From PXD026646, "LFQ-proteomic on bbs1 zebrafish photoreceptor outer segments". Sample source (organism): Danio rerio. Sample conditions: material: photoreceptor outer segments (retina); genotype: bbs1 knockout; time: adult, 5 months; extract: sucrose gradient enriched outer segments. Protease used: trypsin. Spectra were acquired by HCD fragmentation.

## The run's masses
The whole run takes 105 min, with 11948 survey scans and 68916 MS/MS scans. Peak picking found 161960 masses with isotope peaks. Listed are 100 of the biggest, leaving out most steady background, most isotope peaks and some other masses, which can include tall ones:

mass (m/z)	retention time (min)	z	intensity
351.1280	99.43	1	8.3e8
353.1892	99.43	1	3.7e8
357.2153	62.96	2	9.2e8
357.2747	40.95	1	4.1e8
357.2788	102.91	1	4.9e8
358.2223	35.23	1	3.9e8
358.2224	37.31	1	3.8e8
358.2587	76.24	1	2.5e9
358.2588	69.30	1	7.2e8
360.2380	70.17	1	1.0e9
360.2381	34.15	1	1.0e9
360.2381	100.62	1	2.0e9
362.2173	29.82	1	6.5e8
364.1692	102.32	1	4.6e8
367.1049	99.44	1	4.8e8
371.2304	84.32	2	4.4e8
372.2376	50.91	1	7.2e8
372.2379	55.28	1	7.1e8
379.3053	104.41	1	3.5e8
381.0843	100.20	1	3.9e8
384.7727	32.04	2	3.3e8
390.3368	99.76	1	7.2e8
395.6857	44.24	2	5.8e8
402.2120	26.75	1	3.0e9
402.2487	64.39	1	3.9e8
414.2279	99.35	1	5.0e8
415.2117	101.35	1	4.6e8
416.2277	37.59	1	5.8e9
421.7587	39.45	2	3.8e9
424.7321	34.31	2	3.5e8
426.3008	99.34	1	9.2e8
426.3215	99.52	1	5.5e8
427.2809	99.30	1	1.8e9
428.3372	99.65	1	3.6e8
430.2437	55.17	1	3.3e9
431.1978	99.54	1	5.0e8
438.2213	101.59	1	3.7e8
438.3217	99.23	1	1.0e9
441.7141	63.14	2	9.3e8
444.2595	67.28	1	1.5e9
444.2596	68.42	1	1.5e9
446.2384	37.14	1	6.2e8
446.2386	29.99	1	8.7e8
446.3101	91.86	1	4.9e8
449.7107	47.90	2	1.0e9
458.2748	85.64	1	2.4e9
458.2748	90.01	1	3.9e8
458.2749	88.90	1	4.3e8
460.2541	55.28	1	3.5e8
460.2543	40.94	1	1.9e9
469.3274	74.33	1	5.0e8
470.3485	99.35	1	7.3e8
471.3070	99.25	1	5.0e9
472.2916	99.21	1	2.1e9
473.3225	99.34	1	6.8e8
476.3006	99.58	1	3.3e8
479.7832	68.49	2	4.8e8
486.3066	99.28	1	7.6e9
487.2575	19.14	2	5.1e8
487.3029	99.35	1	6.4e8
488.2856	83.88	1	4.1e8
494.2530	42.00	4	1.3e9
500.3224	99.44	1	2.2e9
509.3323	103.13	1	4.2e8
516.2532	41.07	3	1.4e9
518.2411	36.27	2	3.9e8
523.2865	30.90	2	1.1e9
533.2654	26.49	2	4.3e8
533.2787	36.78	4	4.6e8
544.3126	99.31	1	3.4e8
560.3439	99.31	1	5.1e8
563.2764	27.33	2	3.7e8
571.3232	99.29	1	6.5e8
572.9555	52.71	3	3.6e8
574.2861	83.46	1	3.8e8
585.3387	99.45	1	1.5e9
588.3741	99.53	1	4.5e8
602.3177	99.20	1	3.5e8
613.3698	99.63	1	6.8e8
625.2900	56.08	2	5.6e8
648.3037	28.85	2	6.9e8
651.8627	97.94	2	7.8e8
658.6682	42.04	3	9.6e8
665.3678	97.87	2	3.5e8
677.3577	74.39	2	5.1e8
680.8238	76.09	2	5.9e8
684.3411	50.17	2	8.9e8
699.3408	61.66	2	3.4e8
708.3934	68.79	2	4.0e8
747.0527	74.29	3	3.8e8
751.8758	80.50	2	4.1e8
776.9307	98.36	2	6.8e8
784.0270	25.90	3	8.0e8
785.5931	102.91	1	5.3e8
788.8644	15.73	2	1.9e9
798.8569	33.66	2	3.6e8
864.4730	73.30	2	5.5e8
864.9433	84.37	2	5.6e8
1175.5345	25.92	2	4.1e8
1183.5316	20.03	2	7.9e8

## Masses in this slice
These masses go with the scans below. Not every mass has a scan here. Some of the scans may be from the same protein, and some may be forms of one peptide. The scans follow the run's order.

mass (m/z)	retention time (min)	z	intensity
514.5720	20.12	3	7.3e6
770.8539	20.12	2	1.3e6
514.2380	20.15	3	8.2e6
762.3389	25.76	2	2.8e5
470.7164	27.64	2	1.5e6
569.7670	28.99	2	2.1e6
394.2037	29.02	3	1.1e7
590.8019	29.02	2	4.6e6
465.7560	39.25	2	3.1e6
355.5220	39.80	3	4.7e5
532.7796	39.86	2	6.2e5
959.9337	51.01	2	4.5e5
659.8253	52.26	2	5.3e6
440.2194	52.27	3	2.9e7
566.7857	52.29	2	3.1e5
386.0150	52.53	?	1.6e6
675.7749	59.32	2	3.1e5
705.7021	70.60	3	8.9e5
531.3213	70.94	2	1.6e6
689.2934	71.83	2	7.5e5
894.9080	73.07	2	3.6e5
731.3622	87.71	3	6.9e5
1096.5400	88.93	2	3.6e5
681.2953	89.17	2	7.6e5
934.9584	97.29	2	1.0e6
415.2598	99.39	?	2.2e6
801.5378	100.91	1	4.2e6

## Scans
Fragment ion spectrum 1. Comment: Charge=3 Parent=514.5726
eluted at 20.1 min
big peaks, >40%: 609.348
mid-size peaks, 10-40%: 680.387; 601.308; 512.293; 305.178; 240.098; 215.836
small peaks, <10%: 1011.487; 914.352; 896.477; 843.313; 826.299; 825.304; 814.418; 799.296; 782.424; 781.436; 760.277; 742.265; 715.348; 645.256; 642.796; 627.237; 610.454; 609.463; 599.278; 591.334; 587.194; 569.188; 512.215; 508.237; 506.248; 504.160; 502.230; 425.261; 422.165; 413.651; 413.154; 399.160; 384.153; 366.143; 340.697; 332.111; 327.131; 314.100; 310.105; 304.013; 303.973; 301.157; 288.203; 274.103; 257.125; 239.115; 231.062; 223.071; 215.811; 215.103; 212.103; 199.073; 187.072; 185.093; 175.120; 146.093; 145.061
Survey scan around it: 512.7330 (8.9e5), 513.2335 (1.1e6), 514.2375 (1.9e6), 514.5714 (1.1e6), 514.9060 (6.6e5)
Leading candidate: QQSGEDDTAPSHLR picked at isotope +1
ID confidence: 99%
Identified fragments:
* 609.35 = y(5)
* 305.18 = y(5) 2+
* 680.39 = y(6)
* 240.10 = b(2)-NH3
* 512.29 = y(4)
* 742.27 = b(7)-H2O
* 843.31 = b(8)-H2O
* 642.80 = y(12) 2+
* 781.44 = y(7)
* 506.25 = y(9) 2+
* 340.70 = y(6) 2+
* 425.26 = y(3)
* 175.12 = y(1)
* 627.24 = b(6)-H2O
* 914.35 = b(9)-H2O
* 327.13 = b(3)-NH3
* 1011.49 = y(9)
* 599.28 = y(11) 2+
* 314.10 = internal DDT-H2O
* 508.24 = precursor-H2O 3+
* 187.07 = internal GE
* 274.10 = internal SGE
* 288.20 = y(2)
* 512.22 = b(5)-H2O
* 760.28 = b(7)
* 145.06 = internal SG
* 645.26 = b(6)
* 231.06 = internal DD
* 185.09 = internal PS
* 591.33 = y(5)-H2O
* 239.12 = b(2)-H2O
* 257.13 = b(2)
* 332.11 = internal DDT
* 384.15 = b(4)-NH3

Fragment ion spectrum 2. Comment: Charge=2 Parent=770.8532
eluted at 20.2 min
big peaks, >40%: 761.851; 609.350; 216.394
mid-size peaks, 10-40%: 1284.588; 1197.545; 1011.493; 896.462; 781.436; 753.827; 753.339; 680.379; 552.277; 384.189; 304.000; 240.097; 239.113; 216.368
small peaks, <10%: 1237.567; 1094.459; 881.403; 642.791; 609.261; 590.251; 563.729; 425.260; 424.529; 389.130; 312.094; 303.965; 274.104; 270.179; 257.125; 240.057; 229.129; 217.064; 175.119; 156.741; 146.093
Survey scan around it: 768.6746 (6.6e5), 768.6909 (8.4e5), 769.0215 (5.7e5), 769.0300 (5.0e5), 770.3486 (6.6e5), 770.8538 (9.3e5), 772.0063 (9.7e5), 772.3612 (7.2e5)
Leading candidate: QQSGEDDTAPSHLR
ID confidence: 99%
Identified fragments:
* 761.85 = precursor-H2O 2+
* 609.35 = y(5)
* 1284.59 = y(12)
* 781.44 = y(7)
* 1011.49 = y(9)
* 896.46 = y(8)
* 240.10 = b(2)-NH3
* 1197.55 = y(11)
* 680.38 = y(6)
* 239.11 = b(2)-H2O
* 257.13 = b(2)
* 389.13 = internal SGED
* 175.12 = y(1)
* 425.26 = y(3)
* 642.79 = y(12) 2+
* 229.13 = a(2)
* 274.10 = internal SGE

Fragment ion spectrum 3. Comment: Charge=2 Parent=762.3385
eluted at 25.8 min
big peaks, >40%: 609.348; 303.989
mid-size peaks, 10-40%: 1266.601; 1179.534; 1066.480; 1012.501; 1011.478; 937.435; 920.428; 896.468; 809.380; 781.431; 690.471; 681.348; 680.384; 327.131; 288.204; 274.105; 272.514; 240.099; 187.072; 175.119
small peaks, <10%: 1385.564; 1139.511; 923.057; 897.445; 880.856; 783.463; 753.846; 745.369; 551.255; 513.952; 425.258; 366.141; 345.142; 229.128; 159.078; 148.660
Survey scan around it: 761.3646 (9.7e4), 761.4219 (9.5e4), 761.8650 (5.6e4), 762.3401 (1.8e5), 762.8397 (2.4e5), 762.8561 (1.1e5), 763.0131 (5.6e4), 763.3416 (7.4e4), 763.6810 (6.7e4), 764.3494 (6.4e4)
Relative to scan 2, this peptide measures about 17.03 Da lighter. Shared peaks include that scan's y(1), y(3), y(5), y(6), y(7), y(8) and y(9). Shifted by that mass: scan 2's b(2) to 240.10.
Leading candidate: (pyro)-QQSGEDDTAPSHLR
ID confidence: 99%
Identified fragments:
* 609.35 = y(5)
* 187.07 = internal GE
* 327.13 = b(3)
* 781.43 = y(7)
* 680.38 = y(6)
* 175.12 = y(1)
* 1011.48 = y(9)
* 896.47 = y(8)
* 240.10 = b(2)
* 274.11 = internal SGE
* 1179.53 = y(11)-H2O
* 288.20 = y(2)
* 425.26 = y(3)
* 159.08 = internal GE-CO
* 366.14 = b(4)-H2O

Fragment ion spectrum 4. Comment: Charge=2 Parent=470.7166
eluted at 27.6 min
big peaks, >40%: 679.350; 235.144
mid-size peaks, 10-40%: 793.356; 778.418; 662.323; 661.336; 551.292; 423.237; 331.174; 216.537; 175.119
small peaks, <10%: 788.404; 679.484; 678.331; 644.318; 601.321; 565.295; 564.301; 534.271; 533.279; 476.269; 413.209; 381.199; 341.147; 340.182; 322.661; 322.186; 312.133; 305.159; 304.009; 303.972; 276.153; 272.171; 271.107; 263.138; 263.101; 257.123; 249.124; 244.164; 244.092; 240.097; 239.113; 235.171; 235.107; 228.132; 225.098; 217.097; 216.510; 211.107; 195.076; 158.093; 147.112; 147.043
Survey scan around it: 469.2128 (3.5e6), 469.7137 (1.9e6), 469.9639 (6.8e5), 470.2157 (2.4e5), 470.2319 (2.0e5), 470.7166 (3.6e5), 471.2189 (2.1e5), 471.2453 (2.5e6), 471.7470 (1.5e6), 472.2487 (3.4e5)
Leading candidate: FDSDSIEK
ID confidence: 90%
Identified fragments:
* 793.36 = y(7)
* 678.33 = y(6)
* 235.11 = a(2)
* 263.10 = b(2)
* 147.11 = y(1)
* 476.27 = y(4)
* 276.15 = y(2)

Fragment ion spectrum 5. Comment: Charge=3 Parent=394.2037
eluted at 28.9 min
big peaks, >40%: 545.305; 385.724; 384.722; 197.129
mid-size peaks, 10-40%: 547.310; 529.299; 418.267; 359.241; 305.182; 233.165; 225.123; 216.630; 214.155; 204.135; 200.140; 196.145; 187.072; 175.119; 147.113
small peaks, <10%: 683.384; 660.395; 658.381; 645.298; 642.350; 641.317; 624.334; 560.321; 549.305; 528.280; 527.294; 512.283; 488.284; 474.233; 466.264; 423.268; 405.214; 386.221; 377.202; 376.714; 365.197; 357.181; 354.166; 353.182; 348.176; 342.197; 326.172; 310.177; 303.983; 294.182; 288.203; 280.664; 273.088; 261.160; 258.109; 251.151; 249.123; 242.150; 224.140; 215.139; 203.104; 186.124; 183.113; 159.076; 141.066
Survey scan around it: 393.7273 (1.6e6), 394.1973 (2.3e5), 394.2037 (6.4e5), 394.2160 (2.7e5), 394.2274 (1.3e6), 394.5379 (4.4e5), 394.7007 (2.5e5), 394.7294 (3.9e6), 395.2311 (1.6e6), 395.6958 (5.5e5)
Leading candidate: TRSENGLEFK
ID confidence: 90%
Identified fragments:
* 147.11 = y(1)
* 405.21 = y(3)-H2O
* 294.18 = y(2)
* 645.30 = b(6)
* 474.23 = b(4)

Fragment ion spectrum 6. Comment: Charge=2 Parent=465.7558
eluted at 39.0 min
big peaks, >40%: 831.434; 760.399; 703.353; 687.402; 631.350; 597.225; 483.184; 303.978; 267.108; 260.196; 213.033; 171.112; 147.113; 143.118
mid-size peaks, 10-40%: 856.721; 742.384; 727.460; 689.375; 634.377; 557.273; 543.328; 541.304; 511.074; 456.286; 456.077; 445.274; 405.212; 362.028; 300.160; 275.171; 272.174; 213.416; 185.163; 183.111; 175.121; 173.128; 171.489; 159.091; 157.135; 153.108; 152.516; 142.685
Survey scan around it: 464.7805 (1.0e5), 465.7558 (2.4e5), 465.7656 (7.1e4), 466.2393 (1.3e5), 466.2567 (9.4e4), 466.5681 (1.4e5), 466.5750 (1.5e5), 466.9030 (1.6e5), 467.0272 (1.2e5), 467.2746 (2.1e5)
Leading candidate: VAEWGIQK
ID confidence: 99%
Identified fragments:
* 143.12 = a(2)
* 147.11 = y(1)
* 760.40 = y(6)
* 831.43 = y(7)
* 171.11 = b(2)
* 631.35 = y(5)
* 159.09 = W immonium
* 742.38 = y(6)-H2O
* 445.27 = y(4)
* 275.17 = y(2)

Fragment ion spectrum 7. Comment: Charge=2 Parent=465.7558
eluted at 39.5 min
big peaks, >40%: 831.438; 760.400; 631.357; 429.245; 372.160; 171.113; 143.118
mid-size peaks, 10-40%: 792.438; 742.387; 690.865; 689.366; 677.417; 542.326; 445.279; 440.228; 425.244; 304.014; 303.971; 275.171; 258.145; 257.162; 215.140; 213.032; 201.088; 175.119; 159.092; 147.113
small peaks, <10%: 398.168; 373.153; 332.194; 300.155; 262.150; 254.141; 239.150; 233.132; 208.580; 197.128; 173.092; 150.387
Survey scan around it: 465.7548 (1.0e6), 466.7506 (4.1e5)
The same precursor as scan 6. Shared peaks include scan 6's b(2), y(1), y(2), y(4), y(5), y(6) and y(7).
Leading candidate: VAEWGIQK
ID confidence: 99%
Identified fragments:
* 760.40 = y(6)
* 143.12 = a(2)
* 831.44 = y(7)
* 171.11 = b(2)
* 631.36 = y(5)
* 445.28 = y(4)
* 275.17 = y(2)
* 742.39 = y(6)-H2O
* 258.15 = y(2)-NH3
* 147.11 = y(1)
* 257.16 = y(2)-H2O
* 201.09 = internal AE
* 159.09 = W immonium
* 173.09 = internal AE-CO
* 300.16 = b(3)
* 373.15 = internal EWG

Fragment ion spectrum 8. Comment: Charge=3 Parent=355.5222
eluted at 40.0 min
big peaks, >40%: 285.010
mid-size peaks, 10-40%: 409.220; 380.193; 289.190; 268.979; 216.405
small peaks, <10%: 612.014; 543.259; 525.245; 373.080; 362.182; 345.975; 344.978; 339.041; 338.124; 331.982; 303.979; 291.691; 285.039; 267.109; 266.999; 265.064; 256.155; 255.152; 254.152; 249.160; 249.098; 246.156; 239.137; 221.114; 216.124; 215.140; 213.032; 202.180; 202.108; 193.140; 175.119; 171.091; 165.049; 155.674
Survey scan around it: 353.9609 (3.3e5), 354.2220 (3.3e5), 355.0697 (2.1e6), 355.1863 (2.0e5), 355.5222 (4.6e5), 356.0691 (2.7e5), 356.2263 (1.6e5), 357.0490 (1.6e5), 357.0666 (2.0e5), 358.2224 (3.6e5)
Leading candidate: EHLYLYAR
ID confidence: 99%
Identified fragments:
* 409.22 = y(3)
* 380.19 = b(3)
* 246.16 = y(2)
* 267.11 = b(2)
* 175.12 = y(1)
* 249.10 = b(2)-H2O
* 362.18 = b(3)-H2O
* 543.26 = b(4)
* 525.25 = b(4)-H2O

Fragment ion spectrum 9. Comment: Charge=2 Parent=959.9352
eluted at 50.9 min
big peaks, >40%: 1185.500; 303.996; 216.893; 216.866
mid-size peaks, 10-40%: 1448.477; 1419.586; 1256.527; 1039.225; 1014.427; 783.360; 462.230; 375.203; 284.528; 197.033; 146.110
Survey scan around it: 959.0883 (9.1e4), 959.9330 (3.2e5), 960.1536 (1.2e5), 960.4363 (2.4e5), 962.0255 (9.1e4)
Leading candidate: LGLSEYAGNC(cam)AGTYSGGNK
ID confidence: 90%
Identified fragments:
* 1185.50 = y(12)
* 1419.59 = y(14)
* 783.36 = y(8)
* 1256.53 = y(13)
* 1014.43 = y(10)
* 462.23 = y(5)
* 375.20 = y(4)

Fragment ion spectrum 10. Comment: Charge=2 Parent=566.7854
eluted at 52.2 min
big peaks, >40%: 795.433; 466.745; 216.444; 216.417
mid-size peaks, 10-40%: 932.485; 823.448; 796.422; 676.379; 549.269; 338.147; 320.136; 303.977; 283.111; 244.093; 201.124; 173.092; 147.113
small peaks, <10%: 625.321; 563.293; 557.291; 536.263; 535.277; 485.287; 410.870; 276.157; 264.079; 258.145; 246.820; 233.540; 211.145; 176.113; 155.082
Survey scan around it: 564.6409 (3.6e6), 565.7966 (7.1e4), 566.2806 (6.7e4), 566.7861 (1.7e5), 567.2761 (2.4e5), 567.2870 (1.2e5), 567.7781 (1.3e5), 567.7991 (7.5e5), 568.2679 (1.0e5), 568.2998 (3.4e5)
Leading candidate: AEHGLTFTEK
ID confidence: 99%
Identified fragments:
* 466.75 = y(8) 2+
* 795.43 = y(7)
* 338.15 = b(3)
* 320.14 = b(3)-H2O
* 173.09 = a(2)
* 147.11 = y(1)
* 932.49 = y(8)
* 625.32 = y(5)
* 258.15 = y(2)-H2O
* 276.16 = y(2)

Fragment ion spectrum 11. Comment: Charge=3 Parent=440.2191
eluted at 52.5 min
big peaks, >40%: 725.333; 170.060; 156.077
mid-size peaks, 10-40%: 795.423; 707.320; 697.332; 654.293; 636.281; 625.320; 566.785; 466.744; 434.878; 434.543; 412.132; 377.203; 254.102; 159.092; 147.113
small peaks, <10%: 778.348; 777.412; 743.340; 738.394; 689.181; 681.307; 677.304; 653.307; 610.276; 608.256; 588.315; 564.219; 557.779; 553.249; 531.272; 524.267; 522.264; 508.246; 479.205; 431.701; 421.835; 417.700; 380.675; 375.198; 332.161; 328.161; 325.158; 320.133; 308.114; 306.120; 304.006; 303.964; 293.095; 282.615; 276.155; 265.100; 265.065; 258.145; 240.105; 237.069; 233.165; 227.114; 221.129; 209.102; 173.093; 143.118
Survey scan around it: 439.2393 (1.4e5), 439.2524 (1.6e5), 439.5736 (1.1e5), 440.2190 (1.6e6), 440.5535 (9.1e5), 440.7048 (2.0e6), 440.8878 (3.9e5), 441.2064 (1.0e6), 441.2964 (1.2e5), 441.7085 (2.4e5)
Compared with scan 10, this peptide measures about 186.08 Da heavier. The two peak together, so the shorter may have broken off the longer in the ion source. Shared peaks include that scan's y(1), y(2), y(5), y(7) and y(8) 2+.
Leading candidate: WAEHGLTFTEK
ID confidence: 99%
Identified fragments:
* 159.09 = W immonium
* 466.74 = y(8) 2+
* 566.79 = y(10) 2+
* 625.32 = y(5)
* 795.42 = y(7)
* 147.11 = y(1)
* 434.88 = precursor-NH3 3+ iso1
* 377.20 = y(3)
* 434.54 = precursor-NH3 3+
* 524.27 = y(4)
* 258.15 = y(2)-H2O
* 738.39 = y(6)
* 276.16 = y(2)
* 522.26 = y(9)-H2O 2+
* 777.41 = y(7)-H2O
* 557.78 = y(10)-H2O 2+
* 531.27 = y(9) 2+

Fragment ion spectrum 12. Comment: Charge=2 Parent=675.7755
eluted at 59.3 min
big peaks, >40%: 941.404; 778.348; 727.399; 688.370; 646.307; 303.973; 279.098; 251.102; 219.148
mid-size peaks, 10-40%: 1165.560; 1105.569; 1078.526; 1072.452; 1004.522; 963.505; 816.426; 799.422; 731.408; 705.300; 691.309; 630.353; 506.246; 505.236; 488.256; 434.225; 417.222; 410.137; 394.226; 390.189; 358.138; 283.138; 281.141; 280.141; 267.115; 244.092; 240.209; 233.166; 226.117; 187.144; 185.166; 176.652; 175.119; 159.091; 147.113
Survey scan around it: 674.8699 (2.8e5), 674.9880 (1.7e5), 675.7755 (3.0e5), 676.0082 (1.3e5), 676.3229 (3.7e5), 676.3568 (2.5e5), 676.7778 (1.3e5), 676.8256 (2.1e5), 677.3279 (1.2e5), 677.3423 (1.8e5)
Leading candidate: DYMYSWGSEGR
ID confidence: 99%
Identified fragments:
* 778.35 = y(7)
* 279.10 = b(2)
* 251.10 = a(2)
* 941.40 = y(8)
* 1072.45 = y(9)
* 159.09 = W immonium
* 175.12 = y(1)
* 410.14 = b(3)
* 505.24 = y(5)
Probable co-eluting peptide: WSDFQSLANQR, charge 2, m/z 676.32; its peaks: y(3) 417.22, y(4) 488.26, y(6) 688.37, y(7) 816.43, y(8) 963.51, y(9) 1078.53, y(10) 1165.56

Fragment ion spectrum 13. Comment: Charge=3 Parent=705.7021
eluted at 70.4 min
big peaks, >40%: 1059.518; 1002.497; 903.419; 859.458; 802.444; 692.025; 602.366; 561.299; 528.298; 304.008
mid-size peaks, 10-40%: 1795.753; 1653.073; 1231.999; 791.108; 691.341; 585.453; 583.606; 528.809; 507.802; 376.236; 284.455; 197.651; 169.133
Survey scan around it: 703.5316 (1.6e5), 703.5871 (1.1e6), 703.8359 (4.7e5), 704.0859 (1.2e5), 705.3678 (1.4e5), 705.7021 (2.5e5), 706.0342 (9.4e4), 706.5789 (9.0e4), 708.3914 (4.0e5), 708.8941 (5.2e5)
Leading candidate: LRYEEPDVGPVEQGVASLR picked at isotope +1
ID confidence: 90%
Identified fragments:
* 1059.52 = b(9)
* 859.46 = y(8)
* 903.42 = b(7)
* 602.37 = y(6)
* 528.30 = y(10) 2+
* 1002.50 = b(8)
* 691.34 = b(5)

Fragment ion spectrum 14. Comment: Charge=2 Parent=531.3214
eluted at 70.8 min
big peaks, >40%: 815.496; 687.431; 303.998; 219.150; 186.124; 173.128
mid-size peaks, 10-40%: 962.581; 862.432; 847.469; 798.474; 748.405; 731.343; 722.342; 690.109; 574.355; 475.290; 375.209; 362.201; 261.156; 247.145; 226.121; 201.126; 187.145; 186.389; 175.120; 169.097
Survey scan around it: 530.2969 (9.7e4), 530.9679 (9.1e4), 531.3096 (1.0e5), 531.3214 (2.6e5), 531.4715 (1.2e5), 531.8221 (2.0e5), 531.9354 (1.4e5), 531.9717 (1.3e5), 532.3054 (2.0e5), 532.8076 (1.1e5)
Leading candidate: VFQLVLTNK
ID confidence: 99%
Identified fragments:
* 219.15 = a(2)
* 815.50 = y(7)
* 687.43 = y(6)
* 574.36 = y(5)
* 475.29 = y(4)
* 798.47 = y(7)-NH3
* 261.16 = y(2)
* 362.20 = y(3)
* 247.15 = b(2)
* 962.58 = y(8)
* 375.21 = b(3)

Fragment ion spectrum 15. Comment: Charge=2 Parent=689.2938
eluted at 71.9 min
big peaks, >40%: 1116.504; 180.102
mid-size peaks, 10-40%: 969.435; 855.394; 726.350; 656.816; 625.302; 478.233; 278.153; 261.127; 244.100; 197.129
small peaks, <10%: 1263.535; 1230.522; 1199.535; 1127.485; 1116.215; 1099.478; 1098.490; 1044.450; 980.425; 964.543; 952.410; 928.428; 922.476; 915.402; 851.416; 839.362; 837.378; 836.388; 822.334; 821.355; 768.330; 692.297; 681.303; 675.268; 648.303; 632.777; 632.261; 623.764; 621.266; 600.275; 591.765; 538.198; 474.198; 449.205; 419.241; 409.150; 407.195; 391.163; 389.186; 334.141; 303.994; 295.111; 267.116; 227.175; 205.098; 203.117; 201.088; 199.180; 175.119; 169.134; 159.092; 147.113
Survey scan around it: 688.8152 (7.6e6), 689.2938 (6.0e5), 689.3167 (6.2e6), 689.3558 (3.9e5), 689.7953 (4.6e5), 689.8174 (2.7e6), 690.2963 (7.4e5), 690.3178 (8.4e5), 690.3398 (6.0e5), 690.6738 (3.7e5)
Leading candidate: FGEEFSM(ox)DPFR
ID confidence: 90%
Identified fragments:
* 419.24 = y(3)
* 768.33 = y(6)
* 915.40 = y(7)
* 205.10 = b(2)
* 1044.45 = y(8)
* 334.14 = b(3)
* 1230.52 = y(10)
* 449.21 = y(7)-H2O 2+
* 681.30 = y(5)
* 175.12 = y(1)
Probable co-eluting peptide: IM(ox)FNETFAEMK, charge 2, m/z 688.82; its peaks: y(1) 147.11, b(2) 261.13, y(2) 278.15, y(3) 407.20, y(4) 478.23, y(5) 625.30, y(6) 726.35, y(7) 855.39, y(8) 969.44, b(9) 1099.48, y(9) 1116.50, y(10) 1263.54

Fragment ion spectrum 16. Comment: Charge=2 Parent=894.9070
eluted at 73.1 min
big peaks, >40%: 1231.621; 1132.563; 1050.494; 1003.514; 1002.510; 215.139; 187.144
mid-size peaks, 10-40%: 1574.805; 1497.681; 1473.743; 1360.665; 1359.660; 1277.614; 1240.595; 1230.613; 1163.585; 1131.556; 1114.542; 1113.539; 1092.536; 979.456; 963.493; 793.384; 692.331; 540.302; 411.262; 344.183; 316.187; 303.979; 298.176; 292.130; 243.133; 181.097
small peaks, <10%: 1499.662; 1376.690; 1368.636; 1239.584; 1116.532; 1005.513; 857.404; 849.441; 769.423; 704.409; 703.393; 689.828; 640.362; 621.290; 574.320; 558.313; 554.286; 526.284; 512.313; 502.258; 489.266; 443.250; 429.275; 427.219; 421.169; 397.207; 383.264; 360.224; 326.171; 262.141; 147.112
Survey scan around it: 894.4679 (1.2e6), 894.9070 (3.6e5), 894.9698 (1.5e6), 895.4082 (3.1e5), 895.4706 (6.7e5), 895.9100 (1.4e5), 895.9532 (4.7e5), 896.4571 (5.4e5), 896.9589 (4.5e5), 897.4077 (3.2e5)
Leading candidate: YQEEFENFQQALDK
ID confidence: 90%
Identified fragments:
* 292.13 = b(2)
* 963.49 = y(8)
* 1497.68 = y(12)
* 1092.54 = y(9)
* 1240.60 = y(10) iso1
* 421.17 = b(3)
* 1239.58 = y(10)
* 574.32 = y(5)
* 1368.64 = y(11)
* 262.14 = y(2)
* 849.44 = y(7)
* 147.11 = y(1)
Probable co-eluting peptide: TITLEVEPSDTIENVK, charge 2, m/z 894.47; its peaks: b(2) 215.14, b(3) 316.19, y(3) 360.22, y(4) 489.27, b(5) 558.31, y(6) 703.39, y(9) 1002.51, y(10) 1131.56, y(11) 1230.61, y(12) 1359.66

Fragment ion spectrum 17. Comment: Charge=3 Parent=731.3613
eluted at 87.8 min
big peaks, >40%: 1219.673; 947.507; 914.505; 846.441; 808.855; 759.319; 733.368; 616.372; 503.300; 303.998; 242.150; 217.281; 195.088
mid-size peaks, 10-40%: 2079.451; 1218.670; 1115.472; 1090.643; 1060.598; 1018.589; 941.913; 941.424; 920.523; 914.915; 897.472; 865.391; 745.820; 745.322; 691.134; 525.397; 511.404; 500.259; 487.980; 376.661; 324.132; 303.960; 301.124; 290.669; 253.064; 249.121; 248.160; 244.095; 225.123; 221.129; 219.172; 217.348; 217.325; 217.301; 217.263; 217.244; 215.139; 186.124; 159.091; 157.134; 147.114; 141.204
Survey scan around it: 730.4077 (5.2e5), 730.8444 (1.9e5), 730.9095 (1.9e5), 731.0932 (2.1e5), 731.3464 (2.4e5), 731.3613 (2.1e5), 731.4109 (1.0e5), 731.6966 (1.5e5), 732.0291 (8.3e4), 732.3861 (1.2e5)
Leading candidate: WNTDNTLGTEITLEDQLTK
ID confidence: 90%
Identified fragments:
* 947.51 = y(8)
* 733.37 = y(6)
* 846.44 = y(7)
* 159.09 = W immonium
* 248.16 = y(2)
* 1115.47 = b(10)-NH3
* 1060.60 = y(9)
* 147.11 = y(1)
* 301.12 = b(2)

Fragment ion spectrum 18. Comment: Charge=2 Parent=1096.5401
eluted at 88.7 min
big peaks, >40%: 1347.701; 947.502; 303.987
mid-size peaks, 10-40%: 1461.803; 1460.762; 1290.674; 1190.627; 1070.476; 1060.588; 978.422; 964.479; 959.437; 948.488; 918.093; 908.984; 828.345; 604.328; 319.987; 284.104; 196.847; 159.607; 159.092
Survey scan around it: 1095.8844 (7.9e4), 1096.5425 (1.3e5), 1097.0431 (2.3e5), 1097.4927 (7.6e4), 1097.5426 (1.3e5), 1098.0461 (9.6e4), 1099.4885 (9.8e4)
Leading candidate: WNTDNTLGTEITLEDQLTK
ID confidence: 90%
Identified fragments:
* 1347.70 = y(12)
* 947.50 = y(8)
* 1290.67 = y(11)
* 1060.59 = y(9)
* 159.09 = W immonium
* 604.33 = y(5)
* 828.35 = b(7)-NH3
* 284.10 = b(2)-NH3

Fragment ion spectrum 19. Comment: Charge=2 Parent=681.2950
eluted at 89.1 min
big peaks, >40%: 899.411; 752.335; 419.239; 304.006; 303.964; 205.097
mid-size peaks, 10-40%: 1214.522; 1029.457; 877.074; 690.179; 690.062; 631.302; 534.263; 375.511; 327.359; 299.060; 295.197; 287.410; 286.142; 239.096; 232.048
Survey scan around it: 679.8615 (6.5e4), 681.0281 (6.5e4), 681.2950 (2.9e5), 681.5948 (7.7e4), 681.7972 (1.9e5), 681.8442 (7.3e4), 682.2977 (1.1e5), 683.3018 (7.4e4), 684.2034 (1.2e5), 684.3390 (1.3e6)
Against scan 15, this peptide measures about 16.00 Da lighter. The peaks in common include scan 15's b(2) and y(3). Moved by the same mass: that scan's y(6) to 752.34, y(7) to 899.41, y(10) to 1214.52.
Leading candidate: FGEEFSMDPFR
ID confidence: 99%
Identified fragments:
* 419.24 = y(3)
* 752.34 = y(6)
* 899.41 = y(7)
* 205.10 = b(2)
* 534.26 = y(4)
* 1214.52 = y(10)

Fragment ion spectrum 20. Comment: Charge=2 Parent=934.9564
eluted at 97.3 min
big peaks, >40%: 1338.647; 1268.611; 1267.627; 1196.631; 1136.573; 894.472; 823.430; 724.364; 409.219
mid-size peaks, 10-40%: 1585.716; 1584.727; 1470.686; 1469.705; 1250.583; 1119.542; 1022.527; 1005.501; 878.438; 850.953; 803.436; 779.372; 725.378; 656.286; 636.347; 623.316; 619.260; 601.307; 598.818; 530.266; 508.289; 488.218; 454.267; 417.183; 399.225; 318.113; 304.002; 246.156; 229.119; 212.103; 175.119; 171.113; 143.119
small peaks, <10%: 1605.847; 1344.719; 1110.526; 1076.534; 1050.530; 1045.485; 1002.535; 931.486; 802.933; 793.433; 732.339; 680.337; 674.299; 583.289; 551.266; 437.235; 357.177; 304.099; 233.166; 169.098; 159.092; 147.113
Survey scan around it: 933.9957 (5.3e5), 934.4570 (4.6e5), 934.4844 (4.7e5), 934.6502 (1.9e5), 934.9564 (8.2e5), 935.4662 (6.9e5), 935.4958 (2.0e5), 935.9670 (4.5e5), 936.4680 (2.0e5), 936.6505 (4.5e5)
Leading candidate: GLIDMAMNQAVTDVYAR picked at isotope +1
ID confidence: 99%
Identified fragments:
* 1267.63 = y(11)
* 1136.57 = y(10)
* 894.47 = y(8)
* 724.36 = y(6)
* 1338.65 = y(12)
* 823.43 = y(7)
* 409.22 = y(3)
* 508.29 = y(4)
* 1022.53 = y(9)
* 175.12 = y(1)
* 399.23 = b(4)
* 623.32 = y(5)
* 246.16 = y(2)
* 171.11 = b(2)
* 601.31 = b(6)
* 143.12 = a(2)
* 229.12 = internal ID
* 1005.50 = y(9)-NH3
* 1584.73 = y(14)
* 1119.54 = y(10)-NH3
* 318.11 = internal DMA
* 1469.71 = y(13)
* 530.27 = b(5)
* 1250.58 = y(11)-NH3
* 1045.49 = b(10)
* 583.29 = b(6)-H2O
* 732.34 = b(7)

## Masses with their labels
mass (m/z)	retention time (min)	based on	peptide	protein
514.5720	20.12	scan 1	QQSGEDDTAPSHLR picked at isotope +1	abca4b
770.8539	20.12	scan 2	QQSGEDDTAPSHLR	abca4b
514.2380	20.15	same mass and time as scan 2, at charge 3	QQSGEDDTAPSHLR	abca4b
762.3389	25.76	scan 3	(pyro)-QQSGEDDTAPSHLR	abca4b
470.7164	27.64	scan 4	FDSDSIEK	manf
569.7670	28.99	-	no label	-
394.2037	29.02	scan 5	TRSENGLEFK	vdac1
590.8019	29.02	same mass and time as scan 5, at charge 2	TRSENGLEFK	vdac1
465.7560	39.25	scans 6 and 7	VAEWGIQK	abca4b
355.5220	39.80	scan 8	EHLYLYAR	abca4b
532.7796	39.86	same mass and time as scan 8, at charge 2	EHLYLYAR	abca4b
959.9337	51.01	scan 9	LGLSEYAGNC(cam)AGTYSGGNK	abca4b
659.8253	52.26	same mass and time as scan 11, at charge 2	WAEHGLTFTEK	vdac1
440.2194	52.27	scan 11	WAEHGLTFTEK	vdac1
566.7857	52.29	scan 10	AEHGLTFTEK	vdac1
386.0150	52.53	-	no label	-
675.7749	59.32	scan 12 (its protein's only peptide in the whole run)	DYMYSWGSEGR	apoob (rests on one peptide)
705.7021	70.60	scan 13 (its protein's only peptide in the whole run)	LRYEEPDVGPVEQGVASLR picked at isotope +1	apoob (rests on one peptide)
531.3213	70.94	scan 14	VFQLVLTNK	abca4b
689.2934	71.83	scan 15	FGEEFSM(ox)DPFR	abca4b
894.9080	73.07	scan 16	YQEEFENFQQALDK	lman1
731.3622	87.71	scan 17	WNTDNTLGTEITLEDQLTK	vdac1
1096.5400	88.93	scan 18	WNTDNTLGTEITLEDQLTK	vdac1
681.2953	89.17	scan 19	FGEEFSMDPFR	abca4b
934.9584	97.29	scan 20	GLIDMAMNQAVTDVYAR picked at isotope +1	abca4b
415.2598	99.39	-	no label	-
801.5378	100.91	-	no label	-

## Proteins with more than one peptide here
- Scans 1, 2, 3, 6, 7, 8, 9, 14, 15, 19 and 20: 7 peptides of P-type phospholipid transporter (abca4b, F1R045). These scans cover residues 1886-1913, 2073-2080, 2092-2118, 2260-2268 and 2293-2306 of its 2327 residues.
- Scans 5, 10, 11, 17 and 18: 4 peptides of Non-selective voltage-gated ion channel VDAC1 (vdac1, Q6NWC1). These scans cover residues 33-42 and 64-93 of its 283 residues.
- Scans 12 and 13: 2 peptides of MICOS complex subunit (apoob, Q5XJ26). These scans cover residues 55-73 and 180-190 of its 219 residues.